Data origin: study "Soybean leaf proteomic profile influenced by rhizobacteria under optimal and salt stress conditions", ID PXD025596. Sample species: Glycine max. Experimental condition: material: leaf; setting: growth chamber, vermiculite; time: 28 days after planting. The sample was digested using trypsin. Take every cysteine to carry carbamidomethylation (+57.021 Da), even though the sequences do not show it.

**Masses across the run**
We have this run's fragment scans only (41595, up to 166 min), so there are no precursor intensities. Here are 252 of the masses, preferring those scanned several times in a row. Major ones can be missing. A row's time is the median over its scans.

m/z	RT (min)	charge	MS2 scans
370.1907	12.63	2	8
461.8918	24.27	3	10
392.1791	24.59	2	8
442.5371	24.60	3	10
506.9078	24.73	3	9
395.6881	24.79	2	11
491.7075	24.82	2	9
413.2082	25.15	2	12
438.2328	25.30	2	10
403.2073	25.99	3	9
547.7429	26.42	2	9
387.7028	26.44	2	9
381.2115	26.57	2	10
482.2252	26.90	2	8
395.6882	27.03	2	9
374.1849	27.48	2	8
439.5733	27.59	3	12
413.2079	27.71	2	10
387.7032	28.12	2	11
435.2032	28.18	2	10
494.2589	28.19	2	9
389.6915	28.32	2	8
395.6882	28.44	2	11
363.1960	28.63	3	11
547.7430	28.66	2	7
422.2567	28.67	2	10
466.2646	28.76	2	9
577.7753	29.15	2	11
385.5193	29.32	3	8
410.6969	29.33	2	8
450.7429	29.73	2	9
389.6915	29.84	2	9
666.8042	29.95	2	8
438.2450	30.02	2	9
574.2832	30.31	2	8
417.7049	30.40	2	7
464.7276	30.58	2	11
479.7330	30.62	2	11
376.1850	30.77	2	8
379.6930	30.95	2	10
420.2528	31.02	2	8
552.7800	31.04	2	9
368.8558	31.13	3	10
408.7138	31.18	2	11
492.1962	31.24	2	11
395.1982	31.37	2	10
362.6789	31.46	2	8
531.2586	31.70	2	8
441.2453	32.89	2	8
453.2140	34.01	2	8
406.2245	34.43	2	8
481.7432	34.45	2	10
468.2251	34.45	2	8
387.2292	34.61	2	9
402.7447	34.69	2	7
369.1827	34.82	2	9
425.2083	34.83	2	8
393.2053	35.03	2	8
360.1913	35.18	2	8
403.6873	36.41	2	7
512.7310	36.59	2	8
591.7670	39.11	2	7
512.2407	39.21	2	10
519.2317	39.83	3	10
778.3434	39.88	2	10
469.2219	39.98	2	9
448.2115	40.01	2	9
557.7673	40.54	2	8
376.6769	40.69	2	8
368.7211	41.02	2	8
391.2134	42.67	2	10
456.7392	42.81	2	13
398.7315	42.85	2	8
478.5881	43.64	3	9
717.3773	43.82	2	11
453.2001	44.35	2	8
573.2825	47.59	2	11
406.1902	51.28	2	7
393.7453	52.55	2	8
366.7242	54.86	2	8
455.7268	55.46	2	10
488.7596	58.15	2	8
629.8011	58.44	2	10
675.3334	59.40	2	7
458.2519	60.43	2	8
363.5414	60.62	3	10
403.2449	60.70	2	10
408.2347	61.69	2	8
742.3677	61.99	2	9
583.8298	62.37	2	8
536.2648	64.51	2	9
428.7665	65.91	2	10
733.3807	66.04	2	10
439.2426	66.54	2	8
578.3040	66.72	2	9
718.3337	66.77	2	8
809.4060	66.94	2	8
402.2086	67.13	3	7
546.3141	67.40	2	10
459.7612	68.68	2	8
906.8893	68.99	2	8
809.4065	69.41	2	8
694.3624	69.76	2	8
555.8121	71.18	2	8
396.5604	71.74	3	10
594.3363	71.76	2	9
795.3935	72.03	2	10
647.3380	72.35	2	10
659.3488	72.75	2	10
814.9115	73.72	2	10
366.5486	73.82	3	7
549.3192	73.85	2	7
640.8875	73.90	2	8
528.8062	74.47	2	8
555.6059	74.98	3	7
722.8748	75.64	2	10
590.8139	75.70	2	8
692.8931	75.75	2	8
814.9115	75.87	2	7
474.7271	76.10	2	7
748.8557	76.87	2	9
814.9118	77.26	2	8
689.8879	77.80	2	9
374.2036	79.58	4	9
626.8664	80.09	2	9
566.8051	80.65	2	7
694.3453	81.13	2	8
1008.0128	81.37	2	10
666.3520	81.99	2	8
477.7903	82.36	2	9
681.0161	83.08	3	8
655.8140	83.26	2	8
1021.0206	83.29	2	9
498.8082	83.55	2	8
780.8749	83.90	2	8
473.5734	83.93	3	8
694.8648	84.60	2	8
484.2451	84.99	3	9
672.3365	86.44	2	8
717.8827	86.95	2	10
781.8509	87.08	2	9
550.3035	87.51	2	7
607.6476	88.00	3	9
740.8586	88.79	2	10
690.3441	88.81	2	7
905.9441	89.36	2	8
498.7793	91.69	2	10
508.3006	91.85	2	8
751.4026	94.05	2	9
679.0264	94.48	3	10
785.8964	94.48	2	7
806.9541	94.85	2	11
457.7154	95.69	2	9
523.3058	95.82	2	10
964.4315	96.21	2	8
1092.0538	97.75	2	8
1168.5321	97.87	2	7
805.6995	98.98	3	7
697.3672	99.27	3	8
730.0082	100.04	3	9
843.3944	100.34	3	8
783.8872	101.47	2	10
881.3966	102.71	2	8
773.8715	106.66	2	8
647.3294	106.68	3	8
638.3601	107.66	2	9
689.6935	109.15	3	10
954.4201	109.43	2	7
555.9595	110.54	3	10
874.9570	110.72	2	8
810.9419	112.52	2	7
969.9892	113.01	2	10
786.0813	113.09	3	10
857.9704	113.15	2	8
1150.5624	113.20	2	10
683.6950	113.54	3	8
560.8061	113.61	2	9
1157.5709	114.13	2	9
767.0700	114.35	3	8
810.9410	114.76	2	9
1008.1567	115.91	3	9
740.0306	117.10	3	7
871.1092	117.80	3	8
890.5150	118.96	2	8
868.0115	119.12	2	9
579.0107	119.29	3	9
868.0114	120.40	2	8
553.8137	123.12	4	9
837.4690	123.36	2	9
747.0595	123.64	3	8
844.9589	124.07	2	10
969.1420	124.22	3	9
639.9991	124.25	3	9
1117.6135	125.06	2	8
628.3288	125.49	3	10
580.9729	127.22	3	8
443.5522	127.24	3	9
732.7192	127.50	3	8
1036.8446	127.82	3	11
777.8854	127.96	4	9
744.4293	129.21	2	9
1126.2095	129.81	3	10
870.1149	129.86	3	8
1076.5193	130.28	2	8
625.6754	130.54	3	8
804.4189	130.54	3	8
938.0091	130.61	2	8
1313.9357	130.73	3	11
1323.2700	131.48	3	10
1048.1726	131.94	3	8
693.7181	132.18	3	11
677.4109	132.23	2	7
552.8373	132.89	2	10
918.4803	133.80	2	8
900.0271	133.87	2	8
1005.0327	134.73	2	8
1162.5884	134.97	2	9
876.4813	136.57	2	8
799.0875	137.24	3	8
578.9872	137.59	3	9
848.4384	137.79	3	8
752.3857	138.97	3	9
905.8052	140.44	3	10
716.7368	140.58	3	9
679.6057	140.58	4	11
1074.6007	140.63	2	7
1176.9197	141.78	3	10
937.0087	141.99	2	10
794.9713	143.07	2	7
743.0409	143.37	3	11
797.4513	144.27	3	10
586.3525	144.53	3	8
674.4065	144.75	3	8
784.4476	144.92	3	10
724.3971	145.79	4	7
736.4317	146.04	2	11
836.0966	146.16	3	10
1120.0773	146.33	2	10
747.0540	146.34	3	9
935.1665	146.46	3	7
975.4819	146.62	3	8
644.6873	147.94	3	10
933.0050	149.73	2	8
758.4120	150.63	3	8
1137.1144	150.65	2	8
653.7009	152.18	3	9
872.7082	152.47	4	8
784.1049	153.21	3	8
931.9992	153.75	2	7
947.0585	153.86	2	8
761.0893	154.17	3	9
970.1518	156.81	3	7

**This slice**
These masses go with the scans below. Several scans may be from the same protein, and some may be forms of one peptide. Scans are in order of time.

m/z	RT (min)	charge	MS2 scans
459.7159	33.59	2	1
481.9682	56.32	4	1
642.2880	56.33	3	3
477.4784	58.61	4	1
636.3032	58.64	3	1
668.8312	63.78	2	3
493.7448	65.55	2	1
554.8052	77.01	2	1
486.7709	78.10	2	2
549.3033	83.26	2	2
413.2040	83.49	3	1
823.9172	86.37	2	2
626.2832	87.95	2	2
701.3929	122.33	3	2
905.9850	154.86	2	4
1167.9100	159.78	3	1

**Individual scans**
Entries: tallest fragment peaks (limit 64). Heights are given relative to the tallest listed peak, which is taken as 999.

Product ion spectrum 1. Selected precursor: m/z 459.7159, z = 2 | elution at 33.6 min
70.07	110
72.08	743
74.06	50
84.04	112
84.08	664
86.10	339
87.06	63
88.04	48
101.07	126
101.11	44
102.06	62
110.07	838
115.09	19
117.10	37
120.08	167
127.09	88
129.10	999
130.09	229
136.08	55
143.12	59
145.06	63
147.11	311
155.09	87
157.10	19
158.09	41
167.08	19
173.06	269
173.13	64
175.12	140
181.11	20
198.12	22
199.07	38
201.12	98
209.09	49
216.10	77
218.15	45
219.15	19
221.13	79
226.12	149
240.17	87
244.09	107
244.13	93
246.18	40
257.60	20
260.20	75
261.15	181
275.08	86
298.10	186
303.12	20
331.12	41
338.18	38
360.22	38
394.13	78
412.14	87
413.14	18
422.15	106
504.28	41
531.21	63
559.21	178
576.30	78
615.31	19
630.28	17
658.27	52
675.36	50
Sequences that fit:
  HCNFVNK (95%)
Matched peaks:
70.07	110 = none
72.08	743 = V immonium
74.06	50 = none
84.04	112 = none
84.08	664 = K-NH3 immonium
86.10	339 = none
87.06	63 = N immonium
88.04	48 = none
101.07	126 = none
101.11	44 = K immonium
102.06	62 = none
110.07	838 = H immonium
115.09	19 = none
117.10	37 = none
120.08	167 = F immonium
127.09	88 = none
129.10	999 = y1-H2O
130.09	229 = y1-NH3
136.08	55 = none
143.12	59 = none
145.06	63 = none
147.11	311 = y1
155.09	87 = none
157.10	19 = none
158.09	41 = none
167.08	19 = none
173.06	269 = none
173.13	64 = none
175.12	140 = none
181.11	20 = none
198.12	22 = none
199.07	38 = none
201.12	98 = none
209.09	49 = none
216.10	77 = none
218.15	45 = none
219.15	19 = none
221.13	79 = none
226.12	149 = none
240.17	87 = none
244.09	107 = none
244.13	93 = y2-NH3
246.18	40 = none
257.60	20 = none
260.20	75 = none
261.15	181 = y2
275.08	86 = none
298.10	186 = b2
303.12	20 = none
331.12	41 = none
338.18	38 = none
360.22	38 = y3
394.13	78 = b3-H2O
412.14	87 = b3
413.14	18 = none
422.15	106 = int CNF
504.28	41 = none
531.21	63 = a4
559.21	178 = b4
576.30	78 = none
615.31	19 = none
630.28	17 = a5
658.27	52 = b5
675.36	50 = none

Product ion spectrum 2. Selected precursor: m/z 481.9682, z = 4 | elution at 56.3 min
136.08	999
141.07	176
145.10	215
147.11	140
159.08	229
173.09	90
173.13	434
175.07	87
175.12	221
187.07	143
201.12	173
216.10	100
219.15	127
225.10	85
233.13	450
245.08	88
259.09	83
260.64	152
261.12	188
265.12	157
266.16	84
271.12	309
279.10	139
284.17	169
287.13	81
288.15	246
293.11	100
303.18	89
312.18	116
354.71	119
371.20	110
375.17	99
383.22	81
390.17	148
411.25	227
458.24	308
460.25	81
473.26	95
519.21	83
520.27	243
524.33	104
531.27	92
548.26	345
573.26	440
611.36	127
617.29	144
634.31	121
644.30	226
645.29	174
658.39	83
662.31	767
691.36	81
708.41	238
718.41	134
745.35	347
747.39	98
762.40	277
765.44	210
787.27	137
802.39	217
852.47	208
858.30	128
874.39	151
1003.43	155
Sequences that fit:
  MRPYNPYEETADSSHK (99%)
Matched peaks:
136.08	999 = Y immonium
141.07	176 = none
145.10	215 = int TA-CO
147.11	140 = y1
159.08	229 = none
173.09	90 = int TA
173.13	434 = none
175.07	87 = int SS
175.12	221 = none
187.07	143 = none
201.12	173 = none
216.10	100 = none
219.15	127 = none
225.10	85 = int SH
233.13	450 = int PY-CO
245.08	88 = none
259.09	83 = int EE
260.64	152 = none
261.12	188 = int PY
265.12	157 = int YE-CO
266.16	84 = y2-H2O
271.12	309 = b2-NH3
279.10	139 = none
284.17	169 = y2
287.13	81 = y5^2
288.15	246 = b2
293.11	100 = int YE
303.18	89 = none
312.18	116 = none
354.71	119 = none
371.20	110 = y3
375.17	99 = int PYN
383.22	81 = none
390.17	148 = int PYE
411.25	227 = none
458.24	308 = y4
460.25	81 = none
473.26	95 = none
519.21	83 = int PYEE
520.27	243 = a4
524.33	104 = none
531.27	92 = int RPYN
548.26	345 = b4
573.26	440 = y5
611.36	127 = none
617.29	144 = none
634.31	121 = a5
644.30	226 = y6
645.29	174 = none
658.39	83 = none
662.31	767 = b5
691.36	81 = none
708.41	238 = none
718.41	134 = none
745.35	347 = y7
747.39	98 = none
762.40	277 = none
765.44	210 = none
787.27	137 = none
802.39	217 = none
852.47	208 = none
858.30	128 = none
874.39	151 = y8
1003.43	155 = y9
Further peaks fit a co-eluting peptide: GEYDESGPSIVHR (3+, m/z 482.56): y1 175.12, b2 187.07, y2 312.18, y3 411.25, y4 524.33, y5 611.36, y6 708.41, y7 765.44, y8 852.47

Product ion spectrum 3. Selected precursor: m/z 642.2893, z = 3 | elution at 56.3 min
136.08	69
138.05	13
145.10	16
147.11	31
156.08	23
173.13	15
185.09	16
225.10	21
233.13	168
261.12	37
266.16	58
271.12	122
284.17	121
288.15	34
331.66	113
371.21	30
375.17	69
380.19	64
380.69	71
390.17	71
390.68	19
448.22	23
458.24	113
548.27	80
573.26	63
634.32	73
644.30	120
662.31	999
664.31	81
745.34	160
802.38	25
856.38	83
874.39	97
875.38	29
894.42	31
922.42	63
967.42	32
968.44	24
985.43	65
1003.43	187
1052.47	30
Same neutral mass as scan 2, at another charge and at about the same time. The peaks in common include that scan's y2, y3, y4, y5, y6, y7, y8 and y9.
Sequences that fit:
  MRPYNPYEETADSSHK (99%)
Matched peaks:
136.08	69 = Y immonium
138.05	13 = none
145.10	16 = none
147.11	31 = y1
156.08	23 = none
173.13	15 = none
185.09	16 = none
225.10	21 = int SH
233.13	168 = int PY-CO
261.12	37 = int PY
266.16	58 = y2-H2O
271.12	122 = b2-NH3
284.17	121 = y2
288.15	34 = b2
331.66	113 = b5^2
371.21	30 = y3
375.17	69 = int PYN
380.19	64 = b6^2
380.69	71 = none
390.17	71 = int PYE
390.68	19 = none
448.22	23 = none
458.24	113 = y4
548.27	80 = b4
573.26	63 = y5
634.32	73 = a5
644.30	120 = y6
662.31	999 = b5
664.31	81 = none
745.34	160 = y7
802.38	25 = none
856.38	83 = y8-H2O
874.39	97 = y8
875.38	29 = none
894.42	31 = a7
922.42	63 = b7
967.42	32 = none
968.44	24 = none
985.43	65 = y9-H2O
1003.43	187 = y9
1052.47	30 = none

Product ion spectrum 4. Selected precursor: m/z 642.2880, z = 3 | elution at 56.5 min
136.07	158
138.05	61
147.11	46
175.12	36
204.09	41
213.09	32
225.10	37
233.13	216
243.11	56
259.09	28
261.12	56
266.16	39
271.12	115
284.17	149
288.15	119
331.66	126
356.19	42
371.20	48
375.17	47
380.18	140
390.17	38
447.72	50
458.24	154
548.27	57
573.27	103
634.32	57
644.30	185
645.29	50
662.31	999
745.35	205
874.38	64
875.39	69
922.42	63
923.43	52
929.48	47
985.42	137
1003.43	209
Same neutral mass as scan 2, in a different charge state and at about the same time. Shared peaks include that scan's y2, y3, y4, y5, y6, y7, y8 and y9.
Sequences that fit:
  MRPYNPYEETADSSHK (99%)
Matched peaks:
136.07	158 = Y immonium
138.05	61 = none
147.11	46 = y1
175.12	36 = none
204.09	41 = none
213.09	32 = none
225.10	37 = int SH
233.13	216 = int PY-CO
243.11	56 = none
259.09	28 = int EE
261.12	56 = int PY
266.16	39 = y2-H2O
271.12	115 = b2-NH3
284.17	149 = y2
288.15	119 = b2
331.66	126 = b5^2
356.19	42 = none
371.20	48 = y3
375.17	47 = int PYN
380.18	140 = b6^2
390.17	38 = int PYE
447.72	50 = none
458.24	154 = y4
548.27	57 = b4
573.27	103 = y5
634.32	57 = none
644.30	185 = y6
645.29	50 = b5-NH3
662.31	999 = b5
745.35	205 = y7
874.38	64 = y8
875.39	69 = y8 13C
922.42	63 = b7
923.43	52 = none
929.48	47 = none
985.42	137 = y9-H2O
1003.43	209 = y9

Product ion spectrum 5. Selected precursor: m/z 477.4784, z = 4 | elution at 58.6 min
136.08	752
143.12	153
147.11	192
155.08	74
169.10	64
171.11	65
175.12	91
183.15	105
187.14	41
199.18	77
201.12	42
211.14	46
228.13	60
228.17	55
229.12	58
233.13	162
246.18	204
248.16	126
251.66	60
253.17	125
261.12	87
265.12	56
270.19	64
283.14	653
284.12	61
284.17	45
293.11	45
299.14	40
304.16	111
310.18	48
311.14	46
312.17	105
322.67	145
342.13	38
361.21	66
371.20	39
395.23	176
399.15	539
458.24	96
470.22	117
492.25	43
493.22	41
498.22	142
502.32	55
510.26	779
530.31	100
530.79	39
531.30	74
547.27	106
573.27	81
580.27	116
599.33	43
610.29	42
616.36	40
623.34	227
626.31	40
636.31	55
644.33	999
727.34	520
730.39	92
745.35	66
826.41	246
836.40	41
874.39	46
Sequences that fit:
  LRPYNPYEETADSSHK (99%)
Matched peaks:
136.08	752 = Y immonium
143.12	153 = none
147.11	192 = y1
155.08	74 = none
169.10	64 = none
171.11	65 = none
175.12	91 = b3-H2O^2
183.15	105 = none
187.14	41 = none
199.18	77 = none
201.12	42 = none
211.14	46 = none
228.13	60 = none
228.17	55 = none
229.12	58 = none
233.13	162 = none
246.18	204 = none
248.16	126 = none
251.66	60 = none
253.17	125 = b2-NH3
261.12	87 = none
265.12	56 = none
270.19	64 = b2
283.14	653 = none
284.12	61 = none
284.17	45 = y2
293.11	45 = none
299.14	40 = none
304.16	111 = none
310.18	48 = none
311.14	46 = none
312.17	105 = none
322.67	145 = none
342.13	38 = none
361.21	66 = none
371.20	39 = y3
395.23	176 = none
399.15	539 = none
458.24	96 = y4
470.22	117 = none
492.25	43 = none
493.22	41 = y9-H2O^2
498.22	142 = none
502.32	55 = a4
510.26	779 = none
530.31	100 = b4
530.79	39 = none
531.30	74 = none
547.27	106 = none
573.27	81 = y5
580.27	116 = none
599.33	43 = none
610.29	42 = none
616.36	40 = none
623.34	227 = none
626.31	40 = none
636.31	55 = parent^3
644.33	999 = none
727.34	520 = y7-H2O
730.39	92 = none
745.35	66 = y7
826.41	246 = none
836.40	41 = none
874.39	46 = y8

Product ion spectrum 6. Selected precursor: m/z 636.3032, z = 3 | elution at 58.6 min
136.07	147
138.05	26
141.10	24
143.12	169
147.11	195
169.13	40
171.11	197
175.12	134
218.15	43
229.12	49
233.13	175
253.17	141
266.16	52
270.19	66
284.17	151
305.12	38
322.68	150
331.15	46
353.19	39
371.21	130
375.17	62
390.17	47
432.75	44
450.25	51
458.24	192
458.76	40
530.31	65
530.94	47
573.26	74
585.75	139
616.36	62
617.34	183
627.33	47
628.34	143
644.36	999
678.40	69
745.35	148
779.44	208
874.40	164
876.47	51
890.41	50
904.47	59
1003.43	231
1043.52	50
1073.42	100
The same neutral mass as scan 5, in a different charge state and at about the same time. Recurring here: that scan's b4, y1, y2, y3, y4, y5, y7 and y8.
Sequences that fit:
  LRPYNPYEETADSSHK (99%)
Matched peaks:
136.07	147 = Y immonium
138.05	26 = none
141.10	24 = none
143.12	169 = none
147.11	195 = y1
169.13	40 = none
171.11	197 = none
175.12	134 = b3-H2O^2
218.15	43 = none
229.12	49 = none
233.13	175 = none
253.17	141 = b2-NH3
266.16	52 = y2-H2O
270.19	66 = b2
284.17	151 = y2
305.12	38 = none
322.68	150 = b5^2
331.15	46 = none
353.19	39 = y3-H2O
371.21	130 = y3
375.17	62 = int PYN
390.17	47 = int PYE
432.75	44 = none
450.25	51 = none
458.24	192 = y4
458.76	40 = none
530.31	65 = b4
530.94	47 = none
573.26	74 = y5
585.75	139 = none
616.36	62 = a5
617.34	183 = none
627.33	47 = b5-NH3
628.34	143 = none
644.36	999 = b5
678.40	69 = none
745.35	148 = y7
779.44	208 = none
874.40	164 = y8
876.47	51 = none
890.41	50 = none
904.47	59 = b7
1003.43	231 = y9
1043.52	50 = none
1073.42	100 = none

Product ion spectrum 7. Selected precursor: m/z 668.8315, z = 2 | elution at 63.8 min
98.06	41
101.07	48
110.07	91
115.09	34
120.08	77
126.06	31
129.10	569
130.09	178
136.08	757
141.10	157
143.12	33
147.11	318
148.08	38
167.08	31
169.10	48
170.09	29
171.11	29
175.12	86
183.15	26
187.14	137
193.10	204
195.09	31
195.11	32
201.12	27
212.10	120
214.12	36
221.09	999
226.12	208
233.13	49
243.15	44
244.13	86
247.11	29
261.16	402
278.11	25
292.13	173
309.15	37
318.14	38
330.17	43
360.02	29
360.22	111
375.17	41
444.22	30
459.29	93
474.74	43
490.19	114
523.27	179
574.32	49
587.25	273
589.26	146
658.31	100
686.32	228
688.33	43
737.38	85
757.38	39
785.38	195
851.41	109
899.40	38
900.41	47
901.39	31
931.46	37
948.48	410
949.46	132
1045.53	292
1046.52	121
Sequences that fit:
  YGAPPNYDVVNK (99%)
Matched peaks:
98.06	41 = none
101.07	48 = none
110.07	91 = none
115.09	34 = none
120.08	77 = none
126.06	31 = none
129.10	569 = y1-H2O
130.09	178 = y1-NH3
136.08	757 = Y immonium
141.10	157 = int AP-CO
143.12	33 = none
147.11	318 = y1
148.08	38 = none
167.08	31 = none
169.10	48 = int AP
170.09	29 = none
171.11	29 = none
175.12	86 = none
183.15	26 = none
187.14	137 = none
193.10	204 = a2
195.09	31 = none
195.11	32 = int PP
201.12	27 = none
212.10	120 = int PN
214.12	36 = int VN
221.09	999 = b2
226.12	208 = int GAP
233.13	49 = none
243.15	44 = y2-H2O
244.13	86 = y2-NH3
247.11	29 = none
261.16	402 = y2
278.11	25 = int NY
292.13	173 = b3
309.15	37 = int PPN
318.14	38 = none
330.17	43 = none
360.02	29 = none
360.22	111 = y3
375.17	41 = int PNY
444.22	30 = none
459.29	93 = y4
474.74	43 = y8^2
490.19	114 = int PNYD
523.27	179 = y9^2
574.32	49 = y5
587.25	273 = int PPNYD
589.26	146 = int PNYDV
658.31	100 = none
686.32	228 = int PPNYDV
688.33	43 = int PNYDVV
737.38	85 = y6
757.38	39 = none
785.38	195 = none
851.41	109 = none
899.40	38 = none
900.41	47 = none
901.39	31 = none
931.46	37 = y8-NH3
948.48	410 = y8
949.46	132 = none
1045.53	292 = y9
1046.52	121 = none

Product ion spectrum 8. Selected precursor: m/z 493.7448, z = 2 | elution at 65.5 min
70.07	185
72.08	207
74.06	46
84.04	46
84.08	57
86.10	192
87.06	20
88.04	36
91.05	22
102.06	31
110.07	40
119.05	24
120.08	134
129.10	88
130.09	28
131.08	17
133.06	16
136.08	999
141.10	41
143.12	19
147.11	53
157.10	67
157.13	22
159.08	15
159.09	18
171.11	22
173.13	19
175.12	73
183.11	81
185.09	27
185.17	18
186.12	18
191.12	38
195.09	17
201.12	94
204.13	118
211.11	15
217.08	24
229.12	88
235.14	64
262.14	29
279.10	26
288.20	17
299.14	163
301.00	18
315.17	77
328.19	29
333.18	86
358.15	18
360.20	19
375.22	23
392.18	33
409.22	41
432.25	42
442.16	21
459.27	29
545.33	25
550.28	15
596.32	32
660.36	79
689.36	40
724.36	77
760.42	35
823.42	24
Sequences that fit:
  YYDLVEGK (99%)
Matched peaks:
70.07	185 = none
72.08	207 = V immonium
74.06	46 = none
84.04	46 = E-H2O immonium
84.08	57 = K-NH3 immonium
86.10	192 = L/I immonium
87.06	20 = none
88.04	36 = D immonium
91.05	22 = none
102.06	31 = E immonium
110.07	40 = none
119.05	24 = none
120.08	134 = none
129.10	88 = y1-H2O
130.09	28 = y1-NH3
131.08	17 = none
133.06	16 = none
136.08	999 = Y immonium
141.10	41 = none
143.12	19 = none
147.11	53 = y1
157.10	67 = none
157.13	22 = none
159.08	15 = none
159.09	18 = none
171.11	22 = none
173.13	19 = none
175.12	73 = none
183.11	81 = none
185.09	27 = none
185.17	18 = none
186.12	18 = y2-H2O
191.12	38 = none
195.09	17 = none
201.12	94 = int DL-CO
204.13	118 = y2
211.11	15 = none
217.08	24 = none
229.12	88 = int DL
235.14	64 = none
262.14	29 = none
279.10	26 = int YD
288.20	17 = none
299.14	163 = a2
301.00	18 = none
315.17	77 = y3-H2O
328.19	29 = int DLV
333.18	86 = y3
358.15	18 = none
360.20	19 = none
375.22	23 = none
392.18	33 = int YDL
409.22	41 = none
432.25	42 = y4
442.16	21 = b3
459.27	29 = none
545.33	25 = y5
550.28	15 = none
596.32	32 = none
660.36	79 = y6
689.36	40 = none
724.36	77 = none
760.42	35 = none
823.42	24 = y7

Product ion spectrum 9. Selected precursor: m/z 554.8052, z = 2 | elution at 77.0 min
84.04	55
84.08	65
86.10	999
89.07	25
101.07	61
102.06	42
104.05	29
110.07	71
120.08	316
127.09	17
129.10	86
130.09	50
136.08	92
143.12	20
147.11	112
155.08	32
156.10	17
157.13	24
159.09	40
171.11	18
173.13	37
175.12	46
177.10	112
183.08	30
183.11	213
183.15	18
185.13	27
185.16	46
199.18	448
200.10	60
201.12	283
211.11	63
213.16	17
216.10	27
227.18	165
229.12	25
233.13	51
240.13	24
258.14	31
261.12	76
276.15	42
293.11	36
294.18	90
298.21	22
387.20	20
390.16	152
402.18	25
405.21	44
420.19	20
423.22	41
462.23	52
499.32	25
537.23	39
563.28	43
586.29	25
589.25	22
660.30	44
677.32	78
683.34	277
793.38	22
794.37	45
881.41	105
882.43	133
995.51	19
Sequences that fit:
  IIAQPYEFK (99%)
Matched peaks:
84.04	55 = E-H2O immonium
84.08	65 = K-NH3 immonium
86.10	999 = L/I immonium
89.07	25 = none
101.07	61 = Q immonium
102.06	42 = E immonium
104.05	29 = none
110.07	71 = none
120.08	316 = F immonium
127.09	17 = none
129.10	86 = y1-H2O
130.09	50 = y1-NH3
136.08	92 = Y immonium
143.12	20 = none
147.11	112 = y1
155.08	32 = none
156.10	17 = none
157.13	24 = int IA-CO
159.09	40 = none
171.11	18 = none
173.13	37 = none
175.12	46 = none
177.10	112 = none
183.08	30 = none
183.11	213 = none
183.15	18 = none
185.13	27 = int IA
185.16	46 = none
199.18	448 = a2
200.10	60 = int AQ
201.12	283 = none
211.11	63 = none
213.16	17 = none
216.10	27 = none
227.18	165 = b2
229.12	25 = none
233.13	51 = int PY-CO
240.13	24 = none
258.14	31 = none
261.12	76 = int PY
276.15	42 = none
293.11	36 = int YE
294.18	90 = y2
298.21	22 = b3
387.20	20 = none
390.16	152 = int PYE
402.18	25 = none
405.21	44 = y3-H2O
420.19	20 = none
423.22	41 = y3
462.23	52 = none
499.32	25 = none
537.23	39 = int PYEF
563.28	43 = none
586.29	25 = y4
589.25	22 = none
660.30	44 = none
677.32	78 = none
683.34	277 = y5
793.38	22 = y6-H2O
794.37	45 = y6-NH3
881.41	105 = none
882.43	133 = y7
995.51	19 = none
Further peaks fit a co-eluting peptide: EVGFNTWEK (2+, m/z 555.27): b2 229.12, y2 276.15, y3 462.23, y4 563.28, y5 677.32, y7 881.41

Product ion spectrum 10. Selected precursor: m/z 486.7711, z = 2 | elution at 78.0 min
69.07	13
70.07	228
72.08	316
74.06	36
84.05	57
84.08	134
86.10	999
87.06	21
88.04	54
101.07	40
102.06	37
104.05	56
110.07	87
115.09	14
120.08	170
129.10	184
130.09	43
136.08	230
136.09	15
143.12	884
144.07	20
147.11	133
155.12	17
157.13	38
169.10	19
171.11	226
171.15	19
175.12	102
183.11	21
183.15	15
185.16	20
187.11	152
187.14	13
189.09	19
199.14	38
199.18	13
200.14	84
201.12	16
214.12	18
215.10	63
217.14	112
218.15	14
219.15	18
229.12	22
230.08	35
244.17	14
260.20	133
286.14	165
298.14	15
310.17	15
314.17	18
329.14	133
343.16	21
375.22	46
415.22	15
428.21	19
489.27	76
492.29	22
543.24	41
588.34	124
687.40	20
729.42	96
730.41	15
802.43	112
Sequences that fit:
  GLDVVNDIK (99%)
Matched peaks:
69.07	13 = none
70.07	228 = none
72.08	316 = V immonium
74.06	36 = none
84.05	57 = none
84.08	134 = K-NH3 immonium
86.10	999 = L/I immonium
87.06	21 = N immonium
88.04	54 = D immonium
101.07	40 = none
102.06	37 = none
104.05	56 = none
110.07	87 = none
115.09	14 = none
120.08	170 = none
129.10	184 = y1-H2O
130.09	43 = y1-NH3
136.08	230 = none
136.09	15 = none
143.12	884 = a2
144.07	20 = none
147.11	133 = y1
155.12	17 = none
157.13	38 = none
169.10	19 = none
171.11	226 = b2
171.15	19 = int VV-CO
175.12	102 = none
183.11	21 = none
183.15	15 = none
185.16	20 = none
187.11	152 = int DV-CO
187.14	13 = none
189.09	19 = none
199.14	38 = int VV
199.18	13 = none
200.14	84 = none
201.12	16 = int LD-CO
214.12	18 = int VN
215.10	63 = int DV
217.14	112 = none
218.15	14 = none
219.15	18 = none
229.12	22 = int LD
230.08	35 = int ND
244.17	14 = none
260.20	133 = y2
286.14	165 = b3
298.14	15 = none
310.17	15 = none
314.17	18 = int DVV
329.14	133 = int VND
343.16	21 = int NDI
375.22	46 = y3
415.22	15 = none
428.21	19 = int DVVN
489.27	76 = y4
492.29	22 = none
543.24	41 = none
588.34	124 = y5
687.40	20 = y6
729.42	96 = none
730.41	15 = none
802.43	112 = y7

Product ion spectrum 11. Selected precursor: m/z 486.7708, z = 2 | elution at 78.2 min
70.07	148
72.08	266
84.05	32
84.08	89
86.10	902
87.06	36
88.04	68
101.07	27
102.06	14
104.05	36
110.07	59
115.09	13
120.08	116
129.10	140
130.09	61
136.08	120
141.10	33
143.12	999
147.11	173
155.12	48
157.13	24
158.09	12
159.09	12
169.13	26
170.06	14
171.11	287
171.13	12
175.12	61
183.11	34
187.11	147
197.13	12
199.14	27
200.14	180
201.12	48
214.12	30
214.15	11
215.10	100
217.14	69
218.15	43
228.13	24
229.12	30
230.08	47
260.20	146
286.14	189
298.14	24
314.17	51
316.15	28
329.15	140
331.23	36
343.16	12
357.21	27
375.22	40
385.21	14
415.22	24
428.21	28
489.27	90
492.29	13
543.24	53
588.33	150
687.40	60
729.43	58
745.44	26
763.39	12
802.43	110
The same precursor as scan 10 and at about the same time. Shared peaks include that scan's b3, y1, y2, y3, y4, y5, y6 and y7.
Sequences that fit:
  GLDVVNDIK (99%)
Matched peaks:
70.07	148 = none
72.08	266 = V immonium
84.05	32 = none
84.08	89 = K-NH3 immonium
86.10	902 = L/I immonium
87.06	36 = N immonium
88.04	68 = D immonium
101.07	27 = none
102.06	14 = none
104.05	36 = none
110.07	59 = none
115.09	13 = none
120.08	116 = none
129.10	140 = y1-H2O
130.09	61 = y1-NH3
136.08	120 = none
141.10	33 = none
143.12	999 = a2
147.11	173 = y1
155.12	48 = none
157.13	24 = none
158.09	12 = none
159.09	12 = none
169.13	26 = none
170.06	14 = none
171.11	287 = b2
171.13	12 = none
175.12	61 = none
183.11	34 = none
187.11	147 = int DV-CO
197.13	12 = none
199.14	27 = int VV
200.14	180 = none
201.12	48 = int LD-CO
214.12	30 = int VN
214.15	11 = none
215.10	100 = int DV
217.14	69 = none
218.15	43 = none
228.13	24 = none
229.12	30 = int LD
230.08	47 = int ND
260.20	146 = y2
286.14	189 = b3
298.14	24 = none
314.17	51 = int DVV
316.15	28 = none
329.15	140 = int VND
331.23	36 = none
343.16	12 = int NDI
357.21	27 = y3-H2O
375.22	40 = y3
385.21	14 = b4
415.22	24 = none
428.21	28 = int DVVN
489.27	90 = y4
492.29	13 = none
543.24	53 = none
588.33	150 = y5
687.40	60 = y6
729.43	58 = none
745.44	26 = none
763.39	12 = none
802.43	110 = y7

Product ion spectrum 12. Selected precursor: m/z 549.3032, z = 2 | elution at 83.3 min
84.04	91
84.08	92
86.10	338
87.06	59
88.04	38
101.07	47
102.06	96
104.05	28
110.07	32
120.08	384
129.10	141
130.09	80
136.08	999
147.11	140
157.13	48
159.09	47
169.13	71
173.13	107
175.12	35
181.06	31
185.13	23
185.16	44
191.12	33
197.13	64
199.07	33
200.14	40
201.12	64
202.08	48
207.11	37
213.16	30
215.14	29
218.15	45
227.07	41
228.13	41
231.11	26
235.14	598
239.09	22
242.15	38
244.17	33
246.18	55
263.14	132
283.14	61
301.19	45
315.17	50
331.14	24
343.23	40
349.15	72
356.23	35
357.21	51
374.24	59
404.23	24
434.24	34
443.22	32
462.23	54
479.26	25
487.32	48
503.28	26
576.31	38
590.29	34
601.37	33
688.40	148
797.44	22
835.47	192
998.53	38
Sequences that fit:
  VYFSNLQVK (99%)
Matched peaks:
84.04	91 = Q-NH3 immonium
84.08	92 = K-NH3 immonium
86.10	338 = L/I immonium
87.06	59 = N immonium
88.04	38 = none
101.07	47 = Q immonium
102.06	96 = none
104.05	28 = none
110.07	32 = none
120.08	384 = F immonium
129.10	141 = y1-H2O
130.09	80 = y1-NH3
136.08	999 = Y immonium
147.11	140 = y1
157.13	48 = none
159.09	47 = none
169.13	71 = none
173.13	107 = none
175.12	35 = none
181.06	31 = none
185.13	23 = none
185.16	44 = none
191.12	33 = none
197.13	64 = none
199.07	33 = none
200.14	40 = int NL-CO
201.12	64 = none
202.08	48 = int SN
207.11	37 = none
213.16	30 = none
215.14	29 = none
218.15	45 = none
227.07	41 = none
228.13	41 = int NL
231.11	26 = none
235.14	598 = a2
239.09	22 = none
242.15	38 = int LQ
244.17	33 = y4^2
246.18	55 = y2
263.14	132 = b2
283.14	61 = none
301.19	45 = y5^2
315.17	50 = int SNL
331.14	24 = int FSN-H2O
343.23	40 = none
349.15	72 = int FSN
356.23	35 = y3-H2O
357.21	51 = y3-NH3
374.24	59 = y3
404.23	24 = none
434.24	34 = none
443.22	32 = int SNLQ
462.23	54 = int FSNL
479.26	25 = none
487.32	48 = y4
503.28	26 = none
576.31	38 = none
590.29	34 = none
601.37	33 = y5
688.40	148 = y6
797.44	22 = none
835.47	192 = y7
998.53	38 = y8

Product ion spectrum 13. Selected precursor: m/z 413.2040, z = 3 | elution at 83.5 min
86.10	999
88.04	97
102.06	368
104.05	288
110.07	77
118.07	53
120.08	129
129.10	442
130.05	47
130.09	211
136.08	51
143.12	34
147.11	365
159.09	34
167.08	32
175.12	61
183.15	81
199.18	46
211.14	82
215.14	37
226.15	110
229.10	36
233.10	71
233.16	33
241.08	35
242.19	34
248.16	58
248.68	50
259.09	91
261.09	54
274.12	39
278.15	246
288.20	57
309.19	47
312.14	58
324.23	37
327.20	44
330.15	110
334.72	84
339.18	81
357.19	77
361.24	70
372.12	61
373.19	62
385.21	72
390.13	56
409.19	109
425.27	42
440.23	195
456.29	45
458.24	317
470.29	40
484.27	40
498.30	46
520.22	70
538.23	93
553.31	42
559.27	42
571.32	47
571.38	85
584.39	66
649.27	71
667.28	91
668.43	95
Sequences that fit:
  KPMTLEEMMK (99%)
Matched peaks:
86.10	999 = L/I immonium
88.04	97 = none
102.06	368 = E immonium
104.05	288 = M immonium
110.07	77 = none
118.07	53 = none
120.08	129 = none
129.10	442 = y1-H2O
130.05	47 = none
130.09	211 = y1-NH3
136.08	51 = none
143.12	34 = none
147.11	365 = y1
159.09	34 = none
167.08	32 = none
175.12	61 = none
183.15	81 = none
199.18	46 = none
211.14	82 = none
215.14	37 = int TL
226.15	110 = b2
229.10	36 = int PM
233.10	71 = int MT
233.16	33 = none
241.08	35 = int EE-H2O
242.19	34 = none
248.16	58 = none
248.68	50 = none
259.09	91 = int EE
261.09	54 = int EM
274.12	39 = none
278.15	246 = y2
288.20	57 = none
309.19	47 = none
312.14	58 = int PMT-H2O
324.23	37 = none
327.20	44 = none
330.15	110 = int PMT
334.72	84 = none
339.18	81 = b3-H2O
357.19	77 = b3
361.24	70 = none
372.12	61 = int EEM-H2O
373.19	62 = none
385.21	72 = none
390.13	56 = int EEM
409.19	109 = y3
425.27	42 = none
440.23	195 = b4-H2O
456.29	45 = none
458.24	317 = b4
470.29	40 = none
484.27	40 = none
498.30	46 = none
520.22	70 = y4-H2O
538.23	93 = y4
553.31	42 = b5-H2O
559.27	42 = none
571.32	47 = none
571.38	85 = none
584.39	66 = none
649.27	71 = y5-H2O
667.28	91 = y5
668.43	95 = none
Further peaks fit a co-eluting peptide: IKEVVPPILTK (3+, m/z 412.94): b2 242.19, y2 248.16, y3 361.24, b4 470.29, y5 571.38, y6 668.43

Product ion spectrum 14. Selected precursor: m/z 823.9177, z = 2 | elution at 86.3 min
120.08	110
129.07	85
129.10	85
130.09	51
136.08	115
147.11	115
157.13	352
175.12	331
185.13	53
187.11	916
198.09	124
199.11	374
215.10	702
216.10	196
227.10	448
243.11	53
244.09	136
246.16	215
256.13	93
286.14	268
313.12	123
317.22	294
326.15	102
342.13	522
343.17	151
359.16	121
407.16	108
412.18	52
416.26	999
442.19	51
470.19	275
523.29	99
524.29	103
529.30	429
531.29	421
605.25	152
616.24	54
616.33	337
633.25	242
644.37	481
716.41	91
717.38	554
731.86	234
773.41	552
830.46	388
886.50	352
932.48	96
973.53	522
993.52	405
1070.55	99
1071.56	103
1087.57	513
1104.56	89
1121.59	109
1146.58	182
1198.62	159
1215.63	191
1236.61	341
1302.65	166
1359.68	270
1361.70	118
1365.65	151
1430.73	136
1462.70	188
Sequences that fit:
  AIPEDQYITSPDGLK (99%)
Matched peaks:
120.08	110 = none
129.07	85 = none
129.10	85 = y1-H2O
130.09	51 = y1-NH3
136.08	115 = Y immonium
147.11	115 = y1
157.13	352 = a2
175.12	331 = none
185.13	53 = b2
187.11	916 = none
198.09	124 = none
199.11	374 = none
215.10	702 = none
216.10	196 = none
227.10	448 = none
243.11	53 = none
244.09	136 = none
246.16	215 = none
256.13	93 = none
286.14	268 = none
313.12	123 = none
317.22	294 = y3
326.15	102 = none
342.13	522 = int PED
343.17	151 = none
359.16	121 = none
407.16	108 = int DQY
412.18	52 = none
416.26	999 = none
442.19	51 = none
470.19	275 = int PEDQ
523.29	99 = none
524.29	103 = none
529.30	429 = y5
531.29	421 = none
605.25	152 = none
616.24	54 = none
616.33	337 = y6
633.25	242 = int PEDQY
644.37	481 = none
716.41	91 = none
717.38	554 = y7
731.86	234 = y13^2
773.41	552 = none
830.46	388 = y8
886.50	352 = none
932.48	96 = none
973.53	522 = none
993.52	405 = y9
1070.55	99 = none
1071.56	103 = none
1087.57	513 = none
1104.56	89 = y10-NH3
1121.59	109 = y10
1146.58	182 = none
1198.62	159 = none
1215.63	191 = none
1236.61	341 = y11
1302.65	166 = none
1359.68	270 = none
1361.70	118 = none
1365.65	151 = y12
1430.73	136 = none
1462.70	188 = y13
Further peaks fit a co-eluting peptide: DVAGSQNSLEIDGLAR (2+, m/z 822.91): y1 175.12, b2 215.10, y2 246.16, b3 286.14, y4 416.26, y5 531.29, y6 644.37, y7 773.41, y9 973.53, y10 1087.57, y11 1215.63, y12 1302.65, y13 1359.68

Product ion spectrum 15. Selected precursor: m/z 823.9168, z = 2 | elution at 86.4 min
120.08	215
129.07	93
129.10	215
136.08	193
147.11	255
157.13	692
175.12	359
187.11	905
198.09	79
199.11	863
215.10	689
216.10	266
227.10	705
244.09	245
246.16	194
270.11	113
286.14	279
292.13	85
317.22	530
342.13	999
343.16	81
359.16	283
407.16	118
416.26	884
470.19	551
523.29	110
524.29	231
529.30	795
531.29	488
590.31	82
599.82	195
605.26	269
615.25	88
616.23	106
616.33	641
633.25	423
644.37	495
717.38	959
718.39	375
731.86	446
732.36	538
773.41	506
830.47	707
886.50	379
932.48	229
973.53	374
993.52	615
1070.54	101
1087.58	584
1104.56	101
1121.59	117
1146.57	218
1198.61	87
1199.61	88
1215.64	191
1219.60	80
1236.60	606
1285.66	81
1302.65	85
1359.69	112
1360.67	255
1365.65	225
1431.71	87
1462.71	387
The same precursor as scan 14 and at about the same time. Recurring here: that scan's y7, y8, y9, y10, y11, y12, y13 and y13^2.
Sequences that fit:
  AIPEDQYITSPDGLK (99%)
Matched peaks:
120.08	215 = none
129.07	93 = none
129.10	215 = y1-H2O
136.08	193 = Y immonium
147.11	255 = y1
157.13	692 = a2
175.12	359 = none
187.11	905 = none
198.09	79 = none
199.11	863 = none
215.10	689 = none
216.10	266 = none
227.10	705 = none
244.09	245 = none
246.16	194 = none
270.11	113 = int PDG
286.14	279 = none
292.13	85 = none
317.22	530 = y3
342.13	999 = int PED
343.16	81 = none
359.16	283 = none
407.16	118 = int DQY
416.26	884 = none
470.19	551 = int PEDQ
523.29	110 = none
524.29	231 = none
529.30	795 = y5
531.29	488 = none
590.31	82 = none
599.82	195 = none
605.26	269 = none
615.25	88 = none
616.23	106 = none
616.33	641 = y6
633.25	423 = none
644.37	495 = none
717.38	959 = y7
718.39	375 = none
731.86	446 = y13^2
732.36	538 = y13^2 13C
773.41	506 = none
830.47	707 = y8
886.50	379 = none
932.48	229 = none
973.53	374 = none
993.52	615 = y9
1070.54	101 = none
1087.58	584 = none
1104.56	101 = y10-NH3
1121.59	117 = y10
1146.57	218 = none
1198.61	87 = none
1199.61	88 = none
1215.64	191 = none
1219.60	80 = y11-NH3
1236.60	606 = y11
1285.66	81 = none
1302.65	85 = none
1359.69	112 = none
1360.67	255 = none
1365.65	225 = y12
1431.71	87 = none
1462.71	387 = y13
Further peaks fit a co-eluting peptide: DVAGSQNSLEIDGLAR (2+, m/z 822.91): y1 175.12, b2 215.10, y2 246.16, b3 286.14, b4 343.16, y4 416.26, y5 531.29, y6 644.37, y7 773.41, y8 886.50, y9 973.53, y10 1087.58, y11 1215.64, y13 1359.69

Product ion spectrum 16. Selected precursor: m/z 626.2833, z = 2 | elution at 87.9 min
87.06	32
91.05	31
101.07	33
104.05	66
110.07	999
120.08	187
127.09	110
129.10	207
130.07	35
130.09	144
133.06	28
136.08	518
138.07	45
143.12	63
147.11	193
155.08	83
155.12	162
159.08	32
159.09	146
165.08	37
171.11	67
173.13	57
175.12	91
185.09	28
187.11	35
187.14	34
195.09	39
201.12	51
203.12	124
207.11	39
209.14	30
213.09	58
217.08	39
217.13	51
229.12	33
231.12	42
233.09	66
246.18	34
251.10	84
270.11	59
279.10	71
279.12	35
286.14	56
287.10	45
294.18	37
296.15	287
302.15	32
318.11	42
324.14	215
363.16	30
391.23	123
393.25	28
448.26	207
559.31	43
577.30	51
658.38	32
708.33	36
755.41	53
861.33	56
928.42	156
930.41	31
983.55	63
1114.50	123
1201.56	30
Sequences that fit:
  HWGYMEGPFK (99%)
Matched peaks:
87.06	32 = none
91.05	31 = none
101.07	33 = none
104.05	66 = M immonium
110.07	999 = H immonium
120.08	187 = F immonium
127.09	110 = int GP-CO
129.10	207 = y1-H2O
130.07	35 = none
130.09	144 = y1-NH3
133.06	28 = none
136.08	518 = Y immonium
138.07	45 = none
143.12	63 = none
147.11	193 = y1
155.08	83 = int GP
155.12	162 = none
159.08	32 = none
159.09	146 = W immonium
165.08	37 = none
171.11	67 = none
173.13	57 = none
175.12	91 = none
185.09	28 = none
187.11	35 = none
187.14	34 = none
195.09	39 = none
201.12	51 = none
203.12	124 = none
207.11	39 = none
209.14	30 = none
213.09	58 = none
217.08	39 = none
217.13	51 = none
229.12	33 = none
231.12	42 = none
233.09	66 = none
246.18	34 = none
251.10	84 = none
270.11	59 = none
279.10	71 = none
279.12	35 = none
286.14	56 = none
287.10	45 = none
294.18	37 = y2
296.15	287 = a2
302.15	32 = int GPF
318.11	42 = int MEG
324.14	215 = b2
363.16	30 = b3-H2O
391.23	123 = y3
393.25	28 = none
448.26	207 = y4
559.31	43 = none
577.30	51 = y5
658.38	32 = none
708.33	36 = y6
755.41	53 = none
861.33	56 = b7
928.42	156 = y8
930.41	31 = none
983.55	63 = none
1114.50	123 = y9
1201.56	30 = none

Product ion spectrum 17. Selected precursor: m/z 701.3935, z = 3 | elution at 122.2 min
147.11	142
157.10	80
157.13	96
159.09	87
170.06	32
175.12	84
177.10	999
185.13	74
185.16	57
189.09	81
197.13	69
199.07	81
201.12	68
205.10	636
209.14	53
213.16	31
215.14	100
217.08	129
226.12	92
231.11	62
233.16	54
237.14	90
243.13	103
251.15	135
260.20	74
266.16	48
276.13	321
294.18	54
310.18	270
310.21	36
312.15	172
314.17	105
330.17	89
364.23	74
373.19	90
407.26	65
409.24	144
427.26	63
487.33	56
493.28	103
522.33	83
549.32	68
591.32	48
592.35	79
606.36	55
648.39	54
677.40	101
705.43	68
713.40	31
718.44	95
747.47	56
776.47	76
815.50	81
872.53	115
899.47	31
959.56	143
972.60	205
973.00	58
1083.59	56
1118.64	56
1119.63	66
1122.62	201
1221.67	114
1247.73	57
Sequences that fit:
  GFALEILHVYSGPPVIVYK (99%)
Matched peaks:
147.11	142 = y1
157.10	80 = none
157.13	96 = int AL-CO
159.09	87 = none
170.06	32 = none
175.12	84 = none
177.10	999 = a2
185.13	74 = int AL
185.16	57 = int VI-CO
189.09	81 = none
197.13	69 = int PV
199.07	81 = none
201.12	68 = none
205.10	636 = b2
209.14	53 = int HV-CO
213.16	31 = int VI
215.14	100 = int LE-CO
217.08	129 = none
226.12	92 = none
231.11	62 = none
233.16	54 = none
237.14	90 = int HV
243.13	103 = int LE
251.15	135 = int LH
260.20	74 = none
266.16	48 = none
276.13	321 = b3
294.18	54 = int PPV
310.18	270 = y2
310.21	36 = int PVI
312.15	172 = none
314.17	105 = int ALE
330.17	89 = none
364.23	74 = int ILH
373.19	90 = none
407.26	65 = int PPVI
409.24	144 = y3
427.26	63 = int ALEI
487.33	56 = none
493.28	103 = int EILH
522.33	83 = y4
549.32	68 = none
591.32	48 = none
592.35	79 = none
606.36	55 = none
648.39	54 = none
677.40	101 = none
705.43	68 = none
713.40	31 = none
718.44	95 = y6
747.47	56 = none
776.47	76 = none
815.50	81 = y7
872.53	115 = y8
899.47	31 = none
959.56	143 = y9
972.60	205 = none
973.00	58 = none
1083.59	56 = none
1118.64	56 = none
1119.63	66 = none
1122.62	201 = y10
1221.67	114 = none
1247.73	57 = none

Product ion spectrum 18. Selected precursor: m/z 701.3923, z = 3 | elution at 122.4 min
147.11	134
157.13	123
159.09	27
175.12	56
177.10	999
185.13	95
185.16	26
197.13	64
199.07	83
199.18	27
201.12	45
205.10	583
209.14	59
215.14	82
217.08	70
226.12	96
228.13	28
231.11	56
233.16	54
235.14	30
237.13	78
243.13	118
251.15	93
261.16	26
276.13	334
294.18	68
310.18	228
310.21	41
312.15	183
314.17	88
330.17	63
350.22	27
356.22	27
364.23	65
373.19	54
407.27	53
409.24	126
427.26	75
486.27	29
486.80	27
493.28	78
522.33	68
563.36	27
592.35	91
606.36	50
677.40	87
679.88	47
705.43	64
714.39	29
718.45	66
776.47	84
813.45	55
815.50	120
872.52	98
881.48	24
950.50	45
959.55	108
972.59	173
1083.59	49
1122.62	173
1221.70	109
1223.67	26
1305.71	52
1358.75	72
Same precursor as scan 17 and at about the same time. Recurring here: that scan's y2, y3, y4, y6, y7, y8, y9 and y10.
Sequences that fit:
  GFALEILHVYSGPPVIVYK (99%)
Matched peaks:
147.11	134 = y1
157.13	123 = int AL-CO
159.09	27 = none
175.12	56 = none
177.10	999 = a2
185.13	95 = int AL
185.16	26 = none
197.13	64 = int PV
199.07	83 = none
199.18	27 = none
201.12	45 = none
205.10	583 = b2
209.14	59 = int HV-CO
215.14	82 = int LE-CO
217.08	70 = none
226.12	96 = none
228.13	28 = none
231.11	56 = none
233.16	54 = none
235.14	30 = none
237.13	78 = int HV
243.13	118 = int LE
251.15	93 = int LH
261.16	26 = none
276.13	334 = b3
294.18	68 = int PPV
310.18	228 = y2
310.21	41 = int PVI
312.15	183 = none
314.17	88 = int ALE
330.17	63 = none
350.22	27 = int LHV
356.22	27 = int LEI
364.23	65 = int ILH
373.19	54 = none
407.27	53 = int PPVI
409.24	126 = y3
427.26	75 = int ALEI
486.27	29 = none
486.80	27 = none
493.28	78 = int EILH
522.33	68 = y4
563.36	27 = none
592.35	91 = none
606.36	50 = none
677.40	87 = none
679.88	47 = y12^2
705.43	64 = none
714.39	29 = none
718.45	66 = y6
776.47	84 = none
813.45	55 = none
815.50	120 = y7
872.52	98 = y8
881.48	24 = b8
950.50	45 = none
959.55	108 = y9
972.59	173 = none
1083.59	49 = none
1122.62	173 = y10
1221.70	109 = y11
1223.67	26 = none
1305.71	52 = none
1358.75	72 = y12

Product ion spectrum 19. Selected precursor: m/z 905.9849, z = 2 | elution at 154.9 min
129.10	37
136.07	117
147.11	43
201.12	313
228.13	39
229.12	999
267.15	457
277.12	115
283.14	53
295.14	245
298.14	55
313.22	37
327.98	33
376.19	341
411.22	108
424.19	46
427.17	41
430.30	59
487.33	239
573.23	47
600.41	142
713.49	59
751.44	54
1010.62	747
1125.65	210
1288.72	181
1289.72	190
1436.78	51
Sequences that fit:
  VEFFYDPAELLGGLLK (99%)
Matched peaks:
129.10	37 = y1-H2O
136.07	117 = Y immonium
147.11	43 = y1
201.12	313 = a2
228.13	39 = int LGG
229.12	999 = b2
267.15	457 = int FF-CO
277.12	115 = int EF
283.14	53 = none
295.14	245 = int FF
298.14	55 = int PAE
313.22	37 = none
327.98	33 = none
376.19	341 = b3
411.22	108 = int PAEL
424.19	46 = int EFF
427.17	41 = none
430.30	59 = y4
487.33	239 = y5
573.23	47 = int FFYD
600.41	142 = y6
713.49	59 = y7
751.44	54 = none
1010.62	747 = y10
1125.65	210 = y11
1288.72	181 = y12
1289.72	190 = y12 13C
1436.78	51 = none

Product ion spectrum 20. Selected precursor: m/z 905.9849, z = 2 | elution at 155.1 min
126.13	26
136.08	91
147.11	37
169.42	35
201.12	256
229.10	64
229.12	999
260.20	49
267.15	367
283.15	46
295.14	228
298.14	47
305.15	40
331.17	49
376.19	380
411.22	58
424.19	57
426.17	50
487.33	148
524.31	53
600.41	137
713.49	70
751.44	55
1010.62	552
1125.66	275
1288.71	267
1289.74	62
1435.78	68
The same precursor as scan 19 and at about the same time. The peaks in common include scan 19's b3, y1, y5, y6, y7, y10, y11 and y12.
Sequences that fit:
  VEFFYDPAELLGGLLK (99%)
Matched peaks:
126.13	26 = none
136.08	91 = Y immonium
147.11	37 = y1
169.42	35 = none
201.12	256 = a2
229.10	64 = none
229.12	999 = b2
260.20	49 = y2
267.15	367 = int FF-CO
283.15	46 = none
295.14	228 = int FF
298.14	47 = int PAE
305.15	40 = none
331.17	49 = none
376.19	380 = b3
411.22	58 = int PAEL
424.19	57 = int EFF
426.17	50 = int FYD
487.33	148 = y5
524.31	53 = int PAELL
600.41	137 = y6
713.49	70 = y7
751.44	55 = none
1010.62	552 = y10
1125.66	275 = y11
1288.71	267 = y12
1289.74	62 = none
1435.78	68 = y13

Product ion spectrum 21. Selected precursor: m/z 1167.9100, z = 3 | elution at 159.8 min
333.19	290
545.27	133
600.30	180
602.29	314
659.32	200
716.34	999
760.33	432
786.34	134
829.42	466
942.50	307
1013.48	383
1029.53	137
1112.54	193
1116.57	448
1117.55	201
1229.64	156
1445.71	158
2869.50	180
Sequences that fit:
  TAVEQACPGVVSCADILTLASEISSILGGGPDWK (90%)
Matched peaks:
333.19	290 = y2
545.27	133 = y4
600.30	180 = b6
602.29	314 = y5
659.32	200 = y6
716.34	999 = y7
760.33	432 = b7
786.34	134 = none
829.42	466 = y8
942.50	307 = y9
1013.48	383 = b10
1029.53	137 = y10
1112.54	193 = b11
1116.57	448 = y11
1117.55	201 = none
1229.64	156 = y12
1445.71	158 = y14
2869.50	180 = none

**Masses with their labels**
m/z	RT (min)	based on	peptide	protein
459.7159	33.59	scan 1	HCNFVNK	Peroxidase (A0A0R0I2M6)
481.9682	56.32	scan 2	MRPYNPYEETADSSHK	Pathogen-related protein (I1KAK6)
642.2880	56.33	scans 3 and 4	MRPYNPYEETADSSHK	Pathogen-related protein (I1KAK6)
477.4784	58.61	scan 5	LRPYNPYEETADSSHK	a variant or close relative of Pathogen-related protein (I1KAK6)
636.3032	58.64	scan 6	LRPYNPYEETADSSHK	a variant or close relative of Pathogen-related protein (I1KAK6)
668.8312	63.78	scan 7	YGAPPNYDVVNK	Pathogen-related protein (I1KAK6)
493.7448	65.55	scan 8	YYDLVEGK	peptidylprolyl isomerase (C6T3J6)
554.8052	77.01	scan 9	IIAQPYEFK	peptidylprolyl isomerase (C6T3J6)
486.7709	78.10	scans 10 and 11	GLDVVNDIK	Peroxidase (A0A0R0I2M6)
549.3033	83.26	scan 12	VYFSNLQVK	Peroxidase (A0A0R0I2M6)
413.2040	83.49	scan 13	KPMTLEEMMK	Pathogen-related protein (I1KAK6)
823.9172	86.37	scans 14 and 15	AIPEDQYITSPDGLK	peptidylprolyl isomerase (C6T3J6)
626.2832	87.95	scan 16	HWGYMEGPFK	Pathogen-related protein (I1KAK6)
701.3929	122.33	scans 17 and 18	GFALEILHVYSGPPVIVYK	Pathogen-related protein (I1KAK6)
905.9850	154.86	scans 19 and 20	VEFFYDPAELLGGLLK	Pathogen-related protein (I1KAK6)
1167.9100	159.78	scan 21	TAVEQACPGVVSCADILTLASEISSILGGGPDWK	Peroxidase (A0A0R0I2M6)

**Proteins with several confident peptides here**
- Scans 1, 10, 11, 12 and 21: 4 peptides of Peroxidase (LOC100804829, A0A0R0I2M6). These scans cover residues 103-145, 257-265 and 324-330 of its 355 residues.
- Scans 2, 3, 4, 5, 6, 7, 13, 16, 17, 18, 19 and 20: 7 peptides of Pathogen-related protein (LOC100805093, I1KAK6) or of its close relatives.
- Scans 8, 9, 14 and 15: 3 peptides of peptidylprolyl isomerase (LOC100527183, C6T3J6). These scans cover residues 78-100 and 137-145 of its 227 residues.